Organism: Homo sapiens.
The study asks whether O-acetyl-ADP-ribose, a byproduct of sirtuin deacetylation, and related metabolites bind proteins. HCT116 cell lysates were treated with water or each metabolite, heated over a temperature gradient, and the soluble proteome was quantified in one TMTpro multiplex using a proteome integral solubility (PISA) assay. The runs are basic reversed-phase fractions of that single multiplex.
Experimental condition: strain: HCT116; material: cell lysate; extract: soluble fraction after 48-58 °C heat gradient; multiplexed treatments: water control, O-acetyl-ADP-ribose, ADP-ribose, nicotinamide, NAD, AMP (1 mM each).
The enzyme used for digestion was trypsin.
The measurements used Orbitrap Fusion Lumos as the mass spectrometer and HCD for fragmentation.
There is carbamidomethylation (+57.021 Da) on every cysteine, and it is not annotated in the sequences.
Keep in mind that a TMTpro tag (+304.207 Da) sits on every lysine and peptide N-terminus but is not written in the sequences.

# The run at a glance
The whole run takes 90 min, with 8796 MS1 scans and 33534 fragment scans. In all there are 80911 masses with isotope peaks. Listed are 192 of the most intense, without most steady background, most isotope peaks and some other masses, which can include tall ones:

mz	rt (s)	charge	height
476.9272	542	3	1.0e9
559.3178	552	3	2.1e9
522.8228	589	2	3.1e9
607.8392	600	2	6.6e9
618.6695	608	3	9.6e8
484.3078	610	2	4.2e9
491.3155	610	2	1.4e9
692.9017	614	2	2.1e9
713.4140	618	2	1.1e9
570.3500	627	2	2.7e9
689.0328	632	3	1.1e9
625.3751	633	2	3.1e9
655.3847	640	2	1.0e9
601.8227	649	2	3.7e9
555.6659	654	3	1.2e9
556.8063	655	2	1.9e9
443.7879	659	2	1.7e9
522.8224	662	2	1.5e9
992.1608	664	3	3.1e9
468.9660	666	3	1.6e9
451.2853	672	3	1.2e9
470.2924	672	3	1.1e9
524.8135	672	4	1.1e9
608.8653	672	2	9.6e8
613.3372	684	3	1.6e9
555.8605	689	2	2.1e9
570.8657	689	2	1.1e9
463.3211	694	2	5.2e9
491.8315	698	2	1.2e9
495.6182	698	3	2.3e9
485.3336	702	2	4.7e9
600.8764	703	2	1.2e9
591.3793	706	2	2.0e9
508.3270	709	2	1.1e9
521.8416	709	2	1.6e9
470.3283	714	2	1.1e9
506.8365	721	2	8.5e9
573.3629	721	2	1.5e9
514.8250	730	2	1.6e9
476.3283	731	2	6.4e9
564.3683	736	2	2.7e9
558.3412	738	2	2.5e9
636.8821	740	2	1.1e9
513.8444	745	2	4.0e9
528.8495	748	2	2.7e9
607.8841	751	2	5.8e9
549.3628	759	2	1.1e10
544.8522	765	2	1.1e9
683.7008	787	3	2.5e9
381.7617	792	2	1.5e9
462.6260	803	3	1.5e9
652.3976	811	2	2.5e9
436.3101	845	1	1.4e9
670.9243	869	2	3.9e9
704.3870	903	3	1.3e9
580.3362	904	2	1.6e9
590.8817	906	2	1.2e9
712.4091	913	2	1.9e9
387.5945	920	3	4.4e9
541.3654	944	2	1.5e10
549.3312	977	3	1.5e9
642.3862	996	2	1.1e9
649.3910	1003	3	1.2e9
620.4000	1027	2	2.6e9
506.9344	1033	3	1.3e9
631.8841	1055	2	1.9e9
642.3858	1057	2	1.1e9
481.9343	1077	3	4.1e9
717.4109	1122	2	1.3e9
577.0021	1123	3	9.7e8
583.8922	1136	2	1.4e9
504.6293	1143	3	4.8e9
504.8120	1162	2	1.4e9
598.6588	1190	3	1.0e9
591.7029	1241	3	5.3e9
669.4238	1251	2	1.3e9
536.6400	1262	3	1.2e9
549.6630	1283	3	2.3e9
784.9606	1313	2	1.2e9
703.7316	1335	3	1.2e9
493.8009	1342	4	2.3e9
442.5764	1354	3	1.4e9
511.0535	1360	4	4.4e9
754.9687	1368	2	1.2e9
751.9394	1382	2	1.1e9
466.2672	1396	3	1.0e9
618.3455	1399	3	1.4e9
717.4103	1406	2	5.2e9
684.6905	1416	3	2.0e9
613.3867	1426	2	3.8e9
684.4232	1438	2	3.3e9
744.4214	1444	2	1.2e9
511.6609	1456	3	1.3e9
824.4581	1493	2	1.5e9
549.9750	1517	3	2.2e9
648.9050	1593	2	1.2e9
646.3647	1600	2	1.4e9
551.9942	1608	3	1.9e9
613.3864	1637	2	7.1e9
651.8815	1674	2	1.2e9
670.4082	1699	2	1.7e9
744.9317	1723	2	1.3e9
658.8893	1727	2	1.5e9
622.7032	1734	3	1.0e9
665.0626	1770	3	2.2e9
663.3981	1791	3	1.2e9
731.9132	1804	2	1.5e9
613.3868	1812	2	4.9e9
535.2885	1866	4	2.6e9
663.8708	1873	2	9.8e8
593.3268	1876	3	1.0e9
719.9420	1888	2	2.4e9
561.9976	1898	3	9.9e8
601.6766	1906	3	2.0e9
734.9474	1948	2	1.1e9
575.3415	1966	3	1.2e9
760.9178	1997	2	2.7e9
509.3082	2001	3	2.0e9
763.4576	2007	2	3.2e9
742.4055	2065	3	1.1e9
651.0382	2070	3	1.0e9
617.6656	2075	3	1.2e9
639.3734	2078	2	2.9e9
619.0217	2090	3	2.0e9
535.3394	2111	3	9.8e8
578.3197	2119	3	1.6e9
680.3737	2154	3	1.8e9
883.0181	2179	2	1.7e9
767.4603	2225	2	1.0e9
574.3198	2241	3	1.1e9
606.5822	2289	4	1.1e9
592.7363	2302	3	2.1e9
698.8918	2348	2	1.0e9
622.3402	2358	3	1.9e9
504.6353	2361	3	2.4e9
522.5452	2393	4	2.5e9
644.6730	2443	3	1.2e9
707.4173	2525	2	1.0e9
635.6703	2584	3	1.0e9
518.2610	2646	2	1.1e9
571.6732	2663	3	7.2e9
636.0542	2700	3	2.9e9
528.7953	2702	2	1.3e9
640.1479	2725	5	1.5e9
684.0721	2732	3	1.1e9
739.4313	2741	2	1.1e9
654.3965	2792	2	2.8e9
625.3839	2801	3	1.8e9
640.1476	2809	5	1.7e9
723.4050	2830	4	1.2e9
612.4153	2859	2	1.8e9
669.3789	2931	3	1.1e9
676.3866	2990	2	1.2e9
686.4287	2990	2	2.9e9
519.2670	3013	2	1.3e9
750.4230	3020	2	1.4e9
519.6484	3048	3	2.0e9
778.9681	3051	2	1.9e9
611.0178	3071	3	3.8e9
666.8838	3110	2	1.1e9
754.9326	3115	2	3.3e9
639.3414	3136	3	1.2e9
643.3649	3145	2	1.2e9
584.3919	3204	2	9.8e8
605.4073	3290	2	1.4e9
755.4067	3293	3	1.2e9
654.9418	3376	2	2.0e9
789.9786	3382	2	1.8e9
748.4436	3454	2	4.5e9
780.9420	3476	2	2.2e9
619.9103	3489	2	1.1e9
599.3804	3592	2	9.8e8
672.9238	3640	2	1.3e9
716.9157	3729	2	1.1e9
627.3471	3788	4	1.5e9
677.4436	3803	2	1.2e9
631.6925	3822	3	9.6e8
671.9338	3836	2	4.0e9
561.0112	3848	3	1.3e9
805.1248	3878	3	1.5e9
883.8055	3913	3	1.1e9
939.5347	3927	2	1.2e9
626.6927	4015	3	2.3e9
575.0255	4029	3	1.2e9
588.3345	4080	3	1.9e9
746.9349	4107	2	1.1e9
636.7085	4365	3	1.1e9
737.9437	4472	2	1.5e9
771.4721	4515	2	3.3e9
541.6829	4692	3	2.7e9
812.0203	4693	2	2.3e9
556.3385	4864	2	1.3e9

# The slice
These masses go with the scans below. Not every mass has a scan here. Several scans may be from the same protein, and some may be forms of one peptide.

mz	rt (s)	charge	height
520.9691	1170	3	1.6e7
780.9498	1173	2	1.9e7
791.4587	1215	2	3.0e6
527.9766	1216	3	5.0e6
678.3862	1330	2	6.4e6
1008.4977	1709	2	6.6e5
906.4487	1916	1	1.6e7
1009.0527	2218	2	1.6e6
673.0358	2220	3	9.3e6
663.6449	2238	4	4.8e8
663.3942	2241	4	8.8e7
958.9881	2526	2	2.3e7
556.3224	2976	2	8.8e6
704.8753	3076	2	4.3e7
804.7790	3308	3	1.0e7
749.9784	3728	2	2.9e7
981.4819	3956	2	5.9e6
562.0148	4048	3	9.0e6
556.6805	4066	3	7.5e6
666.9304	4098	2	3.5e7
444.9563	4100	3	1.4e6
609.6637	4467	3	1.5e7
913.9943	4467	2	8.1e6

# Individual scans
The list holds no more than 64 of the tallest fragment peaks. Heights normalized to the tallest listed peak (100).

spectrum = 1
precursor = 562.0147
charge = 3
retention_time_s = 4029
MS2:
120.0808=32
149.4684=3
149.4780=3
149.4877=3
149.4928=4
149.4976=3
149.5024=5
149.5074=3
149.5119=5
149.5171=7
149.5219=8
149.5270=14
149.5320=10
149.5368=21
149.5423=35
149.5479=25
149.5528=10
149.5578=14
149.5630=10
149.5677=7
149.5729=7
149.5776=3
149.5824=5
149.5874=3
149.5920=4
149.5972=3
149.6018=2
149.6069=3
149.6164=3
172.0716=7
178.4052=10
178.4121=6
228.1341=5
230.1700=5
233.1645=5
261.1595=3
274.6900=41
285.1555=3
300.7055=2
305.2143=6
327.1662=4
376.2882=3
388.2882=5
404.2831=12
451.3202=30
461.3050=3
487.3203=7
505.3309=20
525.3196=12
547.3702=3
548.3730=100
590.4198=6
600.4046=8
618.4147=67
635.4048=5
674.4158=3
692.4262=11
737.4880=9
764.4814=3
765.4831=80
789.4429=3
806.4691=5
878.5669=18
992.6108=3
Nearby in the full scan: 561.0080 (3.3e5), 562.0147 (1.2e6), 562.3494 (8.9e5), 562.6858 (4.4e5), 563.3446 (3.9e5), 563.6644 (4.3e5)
Best hit: VTLFLNGSPK
Est. probability: 99%
Protein: BTB/POZ domain-containing protein KCTD9 (KCTD9, Q7L273)
Labelled peaks: {"451.3202": "y1", "548.3730": "y2", "274.6900": "y2^2", "635.4048": "y3", "692.4262": "y4", "806.4691": "y5", "404.2831": "b1", "505.3309": "b2", "618.4147": "b3", "765.4831": "b4", "878.5669": "b5", "992.6108": "b6", "674.4158": "y4-18", "789.4429": "y5-17", "487.3203": "b2-18", "600.4046": "b3-18", "376.2882": "a1", "590.4198": "a3", "737.4880": "a4", "172.0716": "internal-NG", "228.1341": "internal-LN", "233.1645": "internal-LF-28", "261.1595": "internal-LF", "285.1555": "internal-LNG", "120.0808": "imm. F", "305.2143": "cleaved tag"}

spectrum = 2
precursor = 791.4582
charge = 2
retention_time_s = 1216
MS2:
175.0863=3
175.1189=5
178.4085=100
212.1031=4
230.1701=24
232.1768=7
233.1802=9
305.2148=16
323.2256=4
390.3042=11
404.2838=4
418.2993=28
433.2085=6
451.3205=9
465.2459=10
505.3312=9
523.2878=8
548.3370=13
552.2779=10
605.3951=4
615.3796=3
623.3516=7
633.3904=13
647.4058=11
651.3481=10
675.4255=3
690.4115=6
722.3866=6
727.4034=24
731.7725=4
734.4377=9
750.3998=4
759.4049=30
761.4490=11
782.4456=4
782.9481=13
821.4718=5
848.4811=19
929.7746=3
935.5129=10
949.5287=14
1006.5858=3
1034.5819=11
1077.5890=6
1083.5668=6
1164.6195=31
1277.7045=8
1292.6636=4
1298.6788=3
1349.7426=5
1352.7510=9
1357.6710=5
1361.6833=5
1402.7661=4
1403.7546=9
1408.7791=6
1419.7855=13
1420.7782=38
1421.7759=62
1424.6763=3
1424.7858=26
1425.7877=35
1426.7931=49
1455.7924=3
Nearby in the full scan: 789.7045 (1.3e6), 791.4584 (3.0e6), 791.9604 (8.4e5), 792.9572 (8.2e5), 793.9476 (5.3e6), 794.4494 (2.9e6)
Best hit: LSQTSNVD[Dehydrated]K
Est. probability: 90%
Protein: Proliferating cell nuclear antigen (PCNA, P12004)
Labelled peaks: {"451.3205": "y1", "548.3370": "y2", "647.4058": "y3", "761.4490": "y4", "848.4811": "y5", "949.5287": "y6", "1077.5890": "y7", "1164.6195": "y8", "418.2993": "b1", "505.3312": "b2", "633.3904": "b3", "734.4377": "b4", "821.4718": "b5", "935.5129": "b6", "1034.5819": "b7", "615.3796": "b3-18", "390.3042": "a1", "605.3951": "a3", "1006.5858": "a7", "782.9481": "precursor-17^2", "305.2148": "cleaved tag"}

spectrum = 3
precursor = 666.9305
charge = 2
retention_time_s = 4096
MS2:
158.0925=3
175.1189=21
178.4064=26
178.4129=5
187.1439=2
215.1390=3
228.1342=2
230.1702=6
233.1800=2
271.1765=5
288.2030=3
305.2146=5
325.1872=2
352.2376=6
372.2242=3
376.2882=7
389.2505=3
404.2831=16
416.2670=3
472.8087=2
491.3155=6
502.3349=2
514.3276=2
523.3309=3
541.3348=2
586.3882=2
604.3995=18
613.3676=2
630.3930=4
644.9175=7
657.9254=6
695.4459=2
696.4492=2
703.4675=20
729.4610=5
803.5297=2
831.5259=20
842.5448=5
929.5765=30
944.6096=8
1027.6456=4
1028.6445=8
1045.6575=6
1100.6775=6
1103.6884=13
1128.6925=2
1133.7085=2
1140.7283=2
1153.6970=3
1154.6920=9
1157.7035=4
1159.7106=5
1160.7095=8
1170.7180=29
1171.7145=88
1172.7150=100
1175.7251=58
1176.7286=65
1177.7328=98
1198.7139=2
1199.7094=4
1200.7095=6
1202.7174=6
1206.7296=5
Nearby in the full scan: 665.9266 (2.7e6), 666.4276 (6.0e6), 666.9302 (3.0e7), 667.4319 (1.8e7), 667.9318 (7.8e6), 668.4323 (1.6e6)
Best hit: VSLVQLTLR
Est. probability: 99%
Protein: Proliferating cell nuclear antigen (PCNA, P12004)
Labelled peaks: {"175.1189": "y1", "288.2030": "y2", "389.2505": "y3", "502.3349": "y4", "630.3930": "y5", "729.4610": "y6", "842.5448": "y7", "929.5765": "y8", "404.2831": "b1", "491.3155": "b2", "604.3995": "b3", "703.4675": "b4", "831.5259": "b5", "944.6096": "b6", "1045.6575": "b7", "158.0925": "y1-17", "271.1765": "y2-17", "372.2242": "y3-17", "613.3676": "y5-17", "586.3882": "b3-18", "1027.6456": "b7-18", "1140.7283": "b8-18", "376.2882": "a1", "803.5297": "a5", "657.9254": "precursor-18^2", "305.2146": "cleaved tag"}

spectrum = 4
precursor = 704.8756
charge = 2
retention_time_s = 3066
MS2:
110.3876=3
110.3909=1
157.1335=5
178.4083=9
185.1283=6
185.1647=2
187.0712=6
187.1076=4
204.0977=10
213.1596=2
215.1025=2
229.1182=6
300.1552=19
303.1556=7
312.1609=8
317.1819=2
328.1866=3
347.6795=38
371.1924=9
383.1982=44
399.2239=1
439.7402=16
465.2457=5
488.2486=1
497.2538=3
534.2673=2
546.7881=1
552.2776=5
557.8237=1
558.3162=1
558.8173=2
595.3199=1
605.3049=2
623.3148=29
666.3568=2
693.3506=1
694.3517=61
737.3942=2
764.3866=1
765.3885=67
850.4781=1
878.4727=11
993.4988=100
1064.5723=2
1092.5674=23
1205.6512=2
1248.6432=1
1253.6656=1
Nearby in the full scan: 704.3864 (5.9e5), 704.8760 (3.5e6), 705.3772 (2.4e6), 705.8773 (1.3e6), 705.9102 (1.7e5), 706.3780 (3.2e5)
Best hit: CSAAALDVLAN
Est. probability: 99%
Protein: Transportin-1 (TNPO1, Q92973) (or a close relative)
Labelled peaks: {"204.0977": "y2", "317.1819": "y3", "465.2457": "b1", "552.2776": "b2", "623.3148": "b3", "694.3517": "b4", "765.3885": "b5", "878.4727": "b6", "993.4988": "b7", "1092.5674": "b8", "1205.6512": "b9", "187.0712": "y2-17", "300.1552": "y3-17", "399.2239": "y4-17", "534.2673": "b2-18", "605.3049": "b3-18", "595.3199": "a3", "666.3568": "a4", "737.3942": "a5", "850.4781": "a6", "1064.5723": "a8", "157.1335": "internal-AL-28", "185.1283": "internal-AL", "185.1647": "internal-VL-28", "187.1076": "internal-DV-28", "213.1596": "internal-VL", "215.1025": "internal-DV", "229.1182": "internal-LD", "328.1866": "internal-LDV", "371.1924": "internal-AALD"}

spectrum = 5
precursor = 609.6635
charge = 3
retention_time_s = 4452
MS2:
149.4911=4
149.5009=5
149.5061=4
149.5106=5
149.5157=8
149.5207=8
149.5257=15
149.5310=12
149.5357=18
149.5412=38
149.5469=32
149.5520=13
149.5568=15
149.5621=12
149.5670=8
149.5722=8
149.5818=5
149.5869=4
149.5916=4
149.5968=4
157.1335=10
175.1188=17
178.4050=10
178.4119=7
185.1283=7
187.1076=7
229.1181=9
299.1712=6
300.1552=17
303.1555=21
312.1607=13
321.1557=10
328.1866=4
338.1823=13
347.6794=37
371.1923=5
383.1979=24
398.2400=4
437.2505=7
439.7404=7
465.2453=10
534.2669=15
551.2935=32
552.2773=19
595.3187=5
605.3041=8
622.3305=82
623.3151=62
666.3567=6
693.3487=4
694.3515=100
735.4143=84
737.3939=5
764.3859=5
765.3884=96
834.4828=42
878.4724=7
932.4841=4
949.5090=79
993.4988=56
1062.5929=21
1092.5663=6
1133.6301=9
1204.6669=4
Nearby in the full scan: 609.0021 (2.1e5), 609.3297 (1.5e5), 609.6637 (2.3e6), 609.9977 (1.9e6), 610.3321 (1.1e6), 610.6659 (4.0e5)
Relative to scan 4, the neutral mass is about 418.23 Da heavier. The peaks in common include scan 4's b1, b2, b3, b4, b5, b6, b7 and b8. Moved by the same mass: that scan's y2 to 622.3305 (y5 here), y3 to 735.4143 (y6 here).
Best hit: CSAAALDVLANVYR
Est. probability: 99%
Protein: Transportin-1 (TNPO1, Q92973)
Labelled peaks: {"175.1188": "y1", "338.1823": "y2", "437.2505": "y3", "551.2935": "y4", "622.3305": "y5", "735.4143": "y6", "834.4828": "y7", "949.5090": "y8", "1062.5929": "y9", "1133.6301": "y10", "1204.6669": "y11", "465.2453": "b1", "552.2773": "b2", "623.3151": "b3", "694.3515": "b4", "765.3884": "b5", "878.4724": "b6", "993.4988": "b7", "1092.5663": "b8", "321.1557": "y2-17", "303.1555": "y5-17^2", "932.4841": "y8-17", "534.2669": "b2-18", "605.3041": "b3-18", "595.3187": "a3", "666.3567": "a4", "737.3939": "a5", "157.1335": "internal-AL-28", "185.1283": "internal-AL", "229.1181": "internal-LD", "299.1712": "internal-LAN", "300.1552": "internal-ALD", "328.1866": "internal-LDV", "371.1923": "internal-AALD", "398.2400": "internal-VLAN"}

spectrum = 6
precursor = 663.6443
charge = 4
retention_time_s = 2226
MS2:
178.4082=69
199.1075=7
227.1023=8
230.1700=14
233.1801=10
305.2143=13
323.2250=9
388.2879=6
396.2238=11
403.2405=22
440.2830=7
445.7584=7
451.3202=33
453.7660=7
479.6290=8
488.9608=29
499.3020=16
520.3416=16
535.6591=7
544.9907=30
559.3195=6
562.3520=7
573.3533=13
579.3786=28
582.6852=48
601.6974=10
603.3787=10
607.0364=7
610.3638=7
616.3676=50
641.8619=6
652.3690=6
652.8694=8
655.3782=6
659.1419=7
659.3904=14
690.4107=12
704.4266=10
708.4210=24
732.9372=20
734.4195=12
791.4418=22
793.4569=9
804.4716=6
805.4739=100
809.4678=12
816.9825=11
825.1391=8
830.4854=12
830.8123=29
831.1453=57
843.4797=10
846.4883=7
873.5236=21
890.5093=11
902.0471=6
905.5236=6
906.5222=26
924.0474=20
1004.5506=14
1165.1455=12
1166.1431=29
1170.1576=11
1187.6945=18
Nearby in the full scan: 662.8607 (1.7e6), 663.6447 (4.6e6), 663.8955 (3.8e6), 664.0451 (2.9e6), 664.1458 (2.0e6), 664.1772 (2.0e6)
Best hit: NLAMGVN[Deamidated]LTSM[Oxidation]SKILK via the M+2 peak
Est. probability: 35%
Alternative assignments: NLAMGVNLTSM[Oxidation]SKILK via the M+3 peak (20%)
Deamidation and a 13C precursor both add about 1 Da.
Protein: Proliferating cell nuclear antigen (PCNA, P12004), if the peptide is right
Labelled peaks for the leading candidate: {"451.3202": "y1", "603.3787": "b3", "734.4195": "b4", "791.4418": "b5", "890.5093": "b6", "305.2143": "cleaved tag"}

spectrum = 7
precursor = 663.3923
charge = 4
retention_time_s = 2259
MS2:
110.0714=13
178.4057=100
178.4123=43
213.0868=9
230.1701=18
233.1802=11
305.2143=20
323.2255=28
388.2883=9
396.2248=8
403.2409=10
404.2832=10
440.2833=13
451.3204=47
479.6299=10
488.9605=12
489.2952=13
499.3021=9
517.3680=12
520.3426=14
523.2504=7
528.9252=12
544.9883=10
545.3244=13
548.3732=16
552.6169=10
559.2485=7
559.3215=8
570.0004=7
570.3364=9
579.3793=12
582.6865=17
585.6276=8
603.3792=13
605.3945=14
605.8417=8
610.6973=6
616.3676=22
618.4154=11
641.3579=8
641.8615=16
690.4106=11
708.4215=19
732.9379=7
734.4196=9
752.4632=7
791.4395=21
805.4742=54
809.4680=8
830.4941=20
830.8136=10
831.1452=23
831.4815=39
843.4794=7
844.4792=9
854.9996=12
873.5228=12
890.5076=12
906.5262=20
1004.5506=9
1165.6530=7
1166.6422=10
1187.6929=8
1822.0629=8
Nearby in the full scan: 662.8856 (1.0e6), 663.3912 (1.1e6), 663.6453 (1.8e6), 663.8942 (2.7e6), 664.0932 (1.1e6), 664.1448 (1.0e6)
Best hit: NLAMGVNLTSM[Oxidation]SKILK via the M+2 peak
Est. probability: 50%
Alternative assignments: NLAMGVN[Deamidated]LTSM[Oxidation]SKILK via the M+1 peak (15%)
Deamidation and a 13C precursor both add about 1 Da.
Protein: Proliferating cell nuclear antigen (PCNA, P12004), if the peptide is right
Labelled peaks for the leading candidate: {"451.3204": "y1", "603.3792": "b3", "734.4196": "b4", "791.4395": "b5", "890.5076": "b6", "1004.5506": "b7", "305.2143": "cleaved tag"}

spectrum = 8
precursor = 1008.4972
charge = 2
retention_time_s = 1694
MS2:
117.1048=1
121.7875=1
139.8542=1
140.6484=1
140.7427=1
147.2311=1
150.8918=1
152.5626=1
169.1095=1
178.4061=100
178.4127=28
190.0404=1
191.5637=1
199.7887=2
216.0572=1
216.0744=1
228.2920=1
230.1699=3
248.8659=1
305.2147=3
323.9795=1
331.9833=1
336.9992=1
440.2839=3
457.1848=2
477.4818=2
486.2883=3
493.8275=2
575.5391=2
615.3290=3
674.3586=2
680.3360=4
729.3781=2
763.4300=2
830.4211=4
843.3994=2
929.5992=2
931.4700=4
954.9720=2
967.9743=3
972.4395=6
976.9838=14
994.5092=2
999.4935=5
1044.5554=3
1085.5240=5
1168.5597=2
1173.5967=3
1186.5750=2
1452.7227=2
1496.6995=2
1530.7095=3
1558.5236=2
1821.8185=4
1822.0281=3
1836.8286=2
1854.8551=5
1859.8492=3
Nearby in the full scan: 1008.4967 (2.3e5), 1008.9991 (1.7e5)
Best hit: no reliable match

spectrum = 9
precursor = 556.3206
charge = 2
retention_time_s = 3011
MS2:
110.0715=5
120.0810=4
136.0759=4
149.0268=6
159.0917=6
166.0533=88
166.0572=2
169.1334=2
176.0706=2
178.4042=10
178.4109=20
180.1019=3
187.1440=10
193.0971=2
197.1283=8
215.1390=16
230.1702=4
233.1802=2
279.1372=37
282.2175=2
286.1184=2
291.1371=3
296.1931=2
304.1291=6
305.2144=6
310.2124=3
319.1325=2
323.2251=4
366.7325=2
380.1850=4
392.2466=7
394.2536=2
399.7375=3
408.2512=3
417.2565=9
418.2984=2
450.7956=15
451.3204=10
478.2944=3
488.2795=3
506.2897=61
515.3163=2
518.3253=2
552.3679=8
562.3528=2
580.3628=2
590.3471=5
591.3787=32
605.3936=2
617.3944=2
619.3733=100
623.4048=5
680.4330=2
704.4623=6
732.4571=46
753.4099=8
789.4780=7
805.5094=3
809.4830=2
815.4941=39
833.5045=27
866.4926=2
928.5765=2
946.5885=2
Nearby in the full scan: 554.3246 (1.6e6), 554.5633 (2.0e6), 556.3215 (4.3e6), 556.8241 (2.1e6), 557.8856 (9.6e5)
Best hit: SNILTLM[Oxidation]
Est. probability: 99%
Protein: Transportin-1 (TNPO1, Q92973)
Labelled peaks: {"166.0533": "y1", "279.1372": "y2", "380.1850": "y3", "392.2466": "b1", "506.2897": "b2", "619.3733": "b3", "732.4571": "b4", "833.5045": "b5", "946.5885": "b6", "215.1390": "y2-64", "488.2795": "b2-18", "815.4941": "b5-18", "928.5765": "b6-18", "478.2944": "a2", "591.3787": "a3", "704.4623": "a4", "805.5094": "a5", "305.2144": "cleaved tag"}

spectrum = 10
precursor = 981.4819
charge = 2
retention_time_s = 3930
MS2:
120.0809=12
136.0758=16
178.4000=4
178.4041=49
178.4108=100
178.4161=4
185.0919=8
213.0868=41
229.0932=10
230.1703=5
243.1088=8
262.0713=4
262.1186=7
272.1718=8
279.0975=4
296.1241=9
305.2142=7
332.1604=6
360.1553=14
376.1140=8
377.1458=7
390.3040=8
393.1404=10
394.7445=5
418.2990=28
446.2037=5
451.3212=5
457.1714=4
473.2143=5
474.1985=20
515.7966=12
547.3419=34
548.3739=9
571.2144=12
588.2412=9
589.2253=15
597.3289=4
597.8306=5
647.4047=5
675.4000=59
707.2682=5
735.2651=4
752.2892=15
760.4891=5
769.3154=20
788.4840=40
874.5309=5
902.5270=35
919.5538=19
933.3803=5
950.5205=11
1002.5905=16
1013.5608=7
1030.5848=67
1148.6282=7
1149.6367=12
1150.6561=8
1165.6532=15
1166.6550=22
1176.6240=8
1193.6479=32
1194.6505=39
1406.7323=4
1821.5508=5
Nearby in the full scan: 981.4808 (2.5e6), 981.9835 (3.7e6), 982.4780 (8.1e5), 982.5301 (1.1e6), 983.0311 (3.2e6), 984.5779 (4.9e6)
Best hit: LEQLNQYPDFNNY
Est. probability: 99%
Protein: Transportin-1 (TNPO1, Q92973)
Labelled peaks: {"296.1241": "y2", "769.3154": "y6", "418.2990": "b1", "547.3419": "b2", "675.4000": "b3", "788.4840": "b4", "902.5270": "b5", "1030.5848": "b6", "1193.6479": "b7", "279.0975": "y2-17", "393.1404": "y3-17", "752.2892": "y6-17", "1013.5608": "b6-17", "1176.6240": "b7-17", "390.3040": "a1", "647.4047": "a3", "760.4891": "a4", "874.5309": "a5", "1002.5905": "a6", "1165.6532": "a7", "185.0919": "internal-PD-28", "213.0868": "internal-PD", "229.0932": "internal-NN", "243.1088": "internal-NQ", "262.1186": "internal-FN", "360.1553": "internal-PDF", "377.1458": "internal-DFN", "474.1985": "internal-PDFN", "588.2412": "internal-PDFNN", "120.0809": "imm. F", "136.0758": "imm. Y", "305.2142": "cleaved tag", "1166.6550": "a7 iso1", "1194.6505": "b7 iso1"}

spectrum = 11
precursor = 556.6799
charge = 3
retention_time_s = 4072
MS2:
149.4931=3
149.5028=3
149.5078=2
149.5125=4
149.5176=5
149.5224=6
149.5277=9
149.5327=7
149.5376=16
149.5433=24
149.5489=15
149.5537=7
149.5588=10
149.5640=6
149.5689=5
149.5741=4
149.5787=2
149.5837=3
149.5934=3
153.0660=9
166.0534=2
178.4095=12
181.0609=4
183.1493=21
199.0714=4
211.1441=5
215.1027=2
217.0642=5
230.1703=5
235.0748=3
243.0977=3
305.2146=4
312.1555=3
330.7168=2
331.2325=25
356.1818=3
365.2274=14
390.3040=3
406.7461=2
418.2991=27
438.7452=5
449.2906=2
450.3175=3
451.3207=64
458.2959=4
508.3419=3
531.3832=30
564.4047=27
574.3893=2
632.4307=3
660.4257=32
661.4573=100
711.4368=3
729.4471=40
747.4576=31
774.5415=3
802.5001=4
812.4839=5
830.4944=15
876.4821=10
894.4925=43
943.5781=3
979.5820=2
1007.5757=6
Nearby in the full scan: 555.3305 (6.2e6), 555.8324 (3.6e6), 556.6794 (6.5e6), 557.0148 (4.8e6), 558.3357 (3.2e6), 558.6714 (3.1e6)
Best hit: LLESM[Oxidation]IPIK
Est. probability: 99%
Protein: Protein YIPF3 (YIPF3, Q9GZM5)
Labelled peaks: {"451.3207": "y1", "564.4047": "y2", "661.4573": "y3", "331.2325": "y3^2", "774.5415": "y4", "418.2991": "b1", "531.3832": "b2", "660.4257": "b3", "747.4576": "b4", "894.4925": "b5", "1007.5757": "b6", "729.4471": "b4-18", "830.4944": "b5-64", "876.4821": "b5-18", "943.5781": "b6-64", "390.3040": "a1", "632.4307": "a3", "979.5820": "a6", "183.1493": "internal-IP-28", "211.1441": "internal-IP", "217.0642": "internal-SM[Oxidation]-18", "235.0748": "internal-SM[Oxidation]", "305.2146": "cleaved tag"}

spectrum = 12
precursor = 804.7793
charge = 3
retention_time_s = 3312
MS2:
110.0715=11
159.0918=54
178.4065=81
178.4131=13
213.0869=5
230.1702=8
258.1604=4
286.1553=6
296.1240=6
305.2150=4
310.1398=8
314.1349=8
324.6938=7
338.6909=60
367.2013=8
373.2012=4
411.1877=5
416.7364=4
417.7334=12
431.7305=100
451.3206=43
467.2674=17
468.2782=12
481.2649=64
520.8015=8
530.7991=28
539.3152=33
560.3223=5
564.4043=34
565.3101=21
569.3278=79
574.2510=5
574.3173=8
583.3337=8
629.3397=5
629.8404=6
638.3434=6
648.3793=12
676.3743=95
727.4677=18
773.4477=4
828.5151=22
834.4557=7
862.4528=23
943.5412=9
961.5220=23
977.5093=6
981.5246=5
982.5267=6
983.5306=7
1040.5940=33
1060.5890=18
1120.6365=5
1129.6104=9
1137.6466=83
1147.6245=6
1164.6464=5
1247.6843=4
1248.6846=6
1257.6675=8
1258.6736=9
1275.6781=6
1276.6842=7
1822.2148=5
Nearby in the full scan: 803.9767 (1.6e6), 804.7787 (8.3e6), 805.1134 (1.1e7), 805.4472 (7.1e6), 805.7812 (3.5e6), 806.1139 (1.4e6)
Best hit: YAHWVVSQPPDTYLK
Est. probability: 99%
Protein: Transportin-1 (TNPO1, Q92973)
Labelled peaks: {"451.3206": "y1", "564.4043": "y2", "727.4677": "y3", "828.5151": "y4", "943.5412": "y5", "1040.5940": "y6", "520.8015": "y6^2", "1137.6466": "y7", "569.3278": "y7^2", "468.2782": "b1", "539.3152": "b2", "676.3743": "b3", "338.6909": "b3^2", "862.4528": "b4", "431.7305": "b4^2", "961.5220": "b5", "481.2649": "b5^2", "1060.5890": "b6", "530.7991": "b6^2", "1147.6245": "b7", "574.3173": "b7^2", "1275.6781": "b8", "638.3434": "b8^2", "560.3223": "y7-18^2", "1248.6846": "y8-17", "1129.6104": "b7-18", "565.3101": "b7-18^2", "1257.6675": "b8-18", "629.3397": "b8-18^2", "648.3793": "a3", "834.4557": "a4", "1247.6843": "a8", "213.0869": "internal-PD", "258.1604": "internal-WV-28", "286.1553": "internal-WV", "296.1240": "internal-PDT-18", "310.1398": "internal-PPD", "314.1349": "internal-PDT", "411.1877": "internal-PPDT", "574.2510": "internal-PPDTY", "110.0715": "imm. H", "159.0918": "imm. W", "305.2150": "cleaved tag", "629.8404": "b8-18^2 iso1", "1258.6736": "b8-18 iso1", "1276.6842": "b8 iso1"}

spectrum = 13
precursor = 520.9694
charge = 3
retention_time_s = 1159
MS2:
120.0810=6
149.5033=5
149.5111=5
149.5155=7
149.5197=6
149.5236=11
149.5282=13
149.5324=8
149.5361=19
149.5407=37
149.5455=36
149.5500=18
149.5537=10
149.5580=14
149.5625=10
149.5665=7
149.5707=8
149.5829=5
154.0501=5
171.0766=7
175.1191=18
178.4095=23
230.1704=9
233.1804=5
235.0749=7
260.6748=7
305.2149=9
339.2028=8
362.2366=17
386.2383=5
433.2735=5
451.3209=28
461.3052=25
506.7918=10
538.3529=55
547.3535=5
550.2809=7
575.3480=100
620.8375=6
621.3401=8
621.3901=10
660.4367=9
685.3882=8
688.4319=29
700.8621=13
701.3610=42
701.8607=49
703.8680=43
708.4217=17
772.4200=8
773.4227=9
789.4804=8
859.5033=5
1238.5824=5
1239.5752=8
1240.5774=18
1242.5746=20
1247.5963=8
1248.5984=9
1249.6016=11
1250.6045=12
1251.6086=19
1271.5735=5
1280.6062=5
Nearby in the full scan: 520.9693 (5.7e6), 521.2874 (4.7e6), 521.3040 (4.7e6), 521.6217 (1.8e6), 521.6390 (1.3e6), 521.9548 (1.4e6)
Best hit: GVNLTSM[Oxidation]SK
Est. probability: 99%
Protein: Proliferating cell nuclear antigen (PCNA, P12004)
Labelled peaks: {"451.3209": "y1", "538.3529": "y2", "685.3882": "y3", "772.4200": "y4", "362.2366": "b1", "461.3052": "b2", "575.3480": "b3", "688.4319": "b4", "789.4804": "b5", "260.6748": "y2-18^2", "621.3901": "y3-64", "708.4217": "y4-64", "547.3535": "a3", "660.4367": "a4", "305.2149": "cleaved tag"}

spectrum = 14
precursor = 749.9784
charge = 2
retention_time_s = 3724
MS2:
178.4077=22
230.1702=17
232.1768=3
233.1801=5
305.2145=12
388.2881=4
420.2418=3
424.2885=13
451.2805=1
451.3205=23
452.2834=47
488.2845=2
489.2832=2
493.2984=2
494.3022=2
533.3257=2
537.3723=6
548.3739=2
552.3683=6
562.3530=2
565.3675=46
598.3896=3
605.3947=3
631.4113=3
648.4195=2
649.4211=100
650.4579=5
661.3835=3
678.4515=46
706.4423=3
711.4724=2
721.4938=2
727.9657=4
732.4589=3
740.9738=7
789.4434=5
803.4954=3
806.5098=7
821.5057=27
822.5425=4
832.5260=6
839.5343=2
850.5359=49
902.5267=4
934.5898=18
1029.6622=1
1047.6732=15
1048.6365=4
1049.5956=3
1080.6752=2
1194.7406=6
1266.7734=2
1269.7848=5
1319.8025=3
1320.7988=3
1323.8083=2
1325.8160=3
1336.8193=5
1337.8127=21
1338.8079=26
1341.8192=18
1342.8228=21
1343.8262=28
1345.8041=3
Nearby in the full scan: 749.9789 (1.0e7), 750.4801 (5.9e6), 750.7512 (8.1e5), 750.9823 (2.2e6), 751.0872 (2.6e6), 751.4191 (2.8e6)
Best hit: FLLATPTK
Est. probability: 99%
Protein: BTB/POZ domain-containing protein KCTD9 (KCTD9, Q7L273)
Labelled peaks: {"451.3205": "y1", "552.3683": "y2", "649.4211": "y3", "821.5057": "y5", "934.5898": "y6", "1047.6732": "y7", "452.2834": "b1", "565.3675": "b2", "678.4515": "b3", "850.5359": "b5", "1048.6365": "b7", "631.4113": "y3-18", "732.4589": "y4-18", "803.4954": "y5-18", "1029.6622": "y7-18", "832.5260": "b5-18", "424.2885": "a1", "537.3723": "a2", "650.4579": "a3", "822.5425": "a5", "740.9738": "precursor-18^2", "305.2145": "cleaved tag"}

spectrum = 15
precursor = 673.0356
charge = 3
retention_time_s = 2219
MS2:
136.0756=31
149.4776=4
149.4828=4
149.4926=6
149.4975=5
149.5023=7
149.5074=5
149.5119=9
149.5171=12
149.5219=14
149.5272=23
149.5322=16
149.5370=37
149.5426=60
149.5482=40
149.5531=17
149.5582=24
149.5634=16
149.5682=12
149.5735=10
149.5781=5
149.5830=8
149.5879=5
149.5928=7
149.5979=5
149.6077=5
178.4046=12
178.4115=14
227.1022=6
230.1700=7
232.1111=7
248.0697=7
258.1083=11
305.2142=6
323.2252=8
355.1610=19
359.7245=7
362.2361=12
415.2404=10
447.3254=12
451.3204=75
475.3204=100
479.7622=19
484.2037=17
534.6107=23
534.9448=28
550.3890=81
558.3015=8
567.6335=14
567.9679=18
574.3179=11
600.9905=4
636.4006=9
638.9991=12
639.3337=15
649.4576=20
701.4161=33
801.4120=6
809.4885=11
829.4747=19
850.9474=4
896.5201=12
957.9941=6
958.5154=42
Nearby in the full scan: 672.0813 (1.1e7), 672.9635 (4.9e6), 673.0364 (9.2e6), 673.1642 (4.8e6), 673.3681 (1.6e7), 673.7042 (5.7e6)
Best hit: GIPEQEYSCVVK
Est. probability: 99%
Protein: Proliferating cell nuclear antigen (PCNA, P12004)
Labelled peaks: {"451.3204": "y1", "550.3890": "y2", "649.4576": "y3", "809.4885": "y4", "896.5201": "y5", "362.2361": "b1", "475.3204": "b2", "701.4161": "b4", "829.4747": "b5", "958.5154": "b6", "447.3254": "a2", "227.1022": "internal-PE", "248.0697": "internal-SC", "258.1083": "internal-EQ", "355.1610": "internal-PEQ", "484.2037": "internal-PEQE", "136.0756": "imm. Y", "305.2142": "cleaved tag"}

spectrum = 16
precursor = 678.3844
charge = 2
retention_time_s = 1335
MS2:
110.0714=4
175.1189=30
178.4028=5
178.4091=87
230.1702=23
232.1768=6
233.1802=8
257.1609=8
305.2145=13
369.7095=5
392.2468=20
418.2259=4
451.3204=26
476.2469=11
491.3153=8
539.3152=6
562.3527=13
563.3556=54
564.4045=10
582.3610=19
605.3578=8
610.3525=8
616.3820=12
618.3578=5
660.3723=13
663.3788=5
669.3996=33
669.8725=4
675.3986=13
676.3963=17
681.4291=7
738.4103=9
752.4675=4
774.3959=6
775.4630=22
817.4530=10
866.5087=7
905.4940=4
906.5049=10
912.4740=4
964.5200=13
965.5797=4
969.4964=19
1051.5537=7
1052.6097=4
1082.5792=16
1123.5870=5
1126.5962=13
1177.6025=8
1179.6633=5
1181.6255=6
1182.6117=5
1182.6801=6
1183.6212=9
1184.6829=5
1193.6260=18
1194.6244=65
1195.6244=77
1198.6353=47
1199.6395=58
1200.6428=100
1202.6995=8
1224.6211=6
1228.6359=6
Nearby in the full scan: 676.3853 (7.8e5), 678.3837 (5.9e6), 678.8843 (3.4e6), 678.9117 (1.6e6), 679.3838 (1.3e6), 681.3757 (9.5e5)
Best hit: SFAQSSGLVR
Est. probability: 99%
Protein: Zinc finger protein with KRAB and SCAN domains 8 (ZKSCAN8, Q15776)
Labelled peaks: {"175.1189": "y1", "618.3578": "y6", "817.4530": "y8", "964.5200": "y9", "392.2468": "b1", "539.3152": "b2", "610.3525": "b3", "738.4103": "b4", "912.4740": "b6", "969.4964": "b7", "1082.5792": "b8", "257.1609": "y2-17", "582.3610": "a3", "669.8725": "precursor-17^2", "305.2145": "cleaved tag"}

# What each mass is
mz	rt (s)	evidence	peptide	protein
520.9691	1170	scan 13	GVNLTSM[Oxidation]SK	PCNA
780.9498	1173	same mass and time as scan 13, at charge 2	GVNLTSM[Oxidation]SK	PCNA
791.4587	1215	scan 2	LSQTSNVD[Dehydrated]K	PCNA
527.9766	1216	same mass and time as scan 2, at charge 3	LSQTSNVD[Dehydrated]K	PCNA
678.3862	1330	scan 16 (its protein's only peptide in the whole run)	SFAQSSGLVR	ZKSCAN8 (rests on one peptide)
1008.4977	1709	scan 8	unknown	-
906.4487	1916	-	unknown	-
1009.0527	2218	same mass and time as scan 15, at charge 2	GIPEQEYSCVVK	PCNA
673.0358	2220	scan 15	GIPEQEYSCVVK	PCNA
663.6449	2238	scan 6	NLAMGVN[Deamidated]LTSM[Oxidation]SKILK via the M+2 peak (only a guess)	PCNA, if the peptide is right
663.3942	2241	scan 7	NLAMGVNLTSM[Oxidation]SKILK via the M+2 peak (only a guess)	PCNA, if the peptide is right
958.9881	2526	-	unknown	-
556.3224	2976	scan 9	SNILTLM[Oxidation]	TNPO1
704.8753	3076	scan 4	CSAAALDVLAN	TNPO1 (or a close relative)
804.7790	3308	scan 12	YAHWVVSQPPDTYLK	TNPO1
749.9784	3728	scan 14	FLLATPTK	KCTD9
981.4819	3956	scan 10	LEQLNQYPDFNNY	TNPO1
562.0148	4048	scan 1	VTLFLNGSPK	KCTD9
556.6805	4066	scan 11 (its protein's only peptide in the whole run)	LLESM[Oxidation]IPIK	YIPF3 (rests on one peptide)
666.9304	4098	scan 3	VSLVQLTLR	PCNA
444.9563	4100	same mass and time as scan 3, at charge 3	VSLVQLTLR	PCNA
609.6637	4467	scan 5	CSAAALDVLANVYR	TNPO1
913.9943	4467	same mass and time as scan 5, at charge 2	CSAAALDVLANVYR	TNPO1

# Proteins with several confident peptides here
- Scans 1 and 14: 2 peptides of BTB/POZ domain-containing protein KCTD9 (KCTD9, Q7L273). These scans cover residues 4-13 and 208-215 of its 389 residues.
- Scans 2, 3, 13 and 15: 4 peptides of Proliferating cell nuclear antigen (PCNA, P12004). These scans cover residues 45-53, 69-77, 127-138 and 182-190 of its 261 residues. Scans 6 and 7 may belong here too.
- Scans 4, 5, 9, 10 and 12: 5 peptides of Transportin-1 (TNPO1, Q92973). These scans cover residues 45-57, 386-399, 473-487 and 674-680 of its 898 residues. 1 of the peptides could also come from a close relative.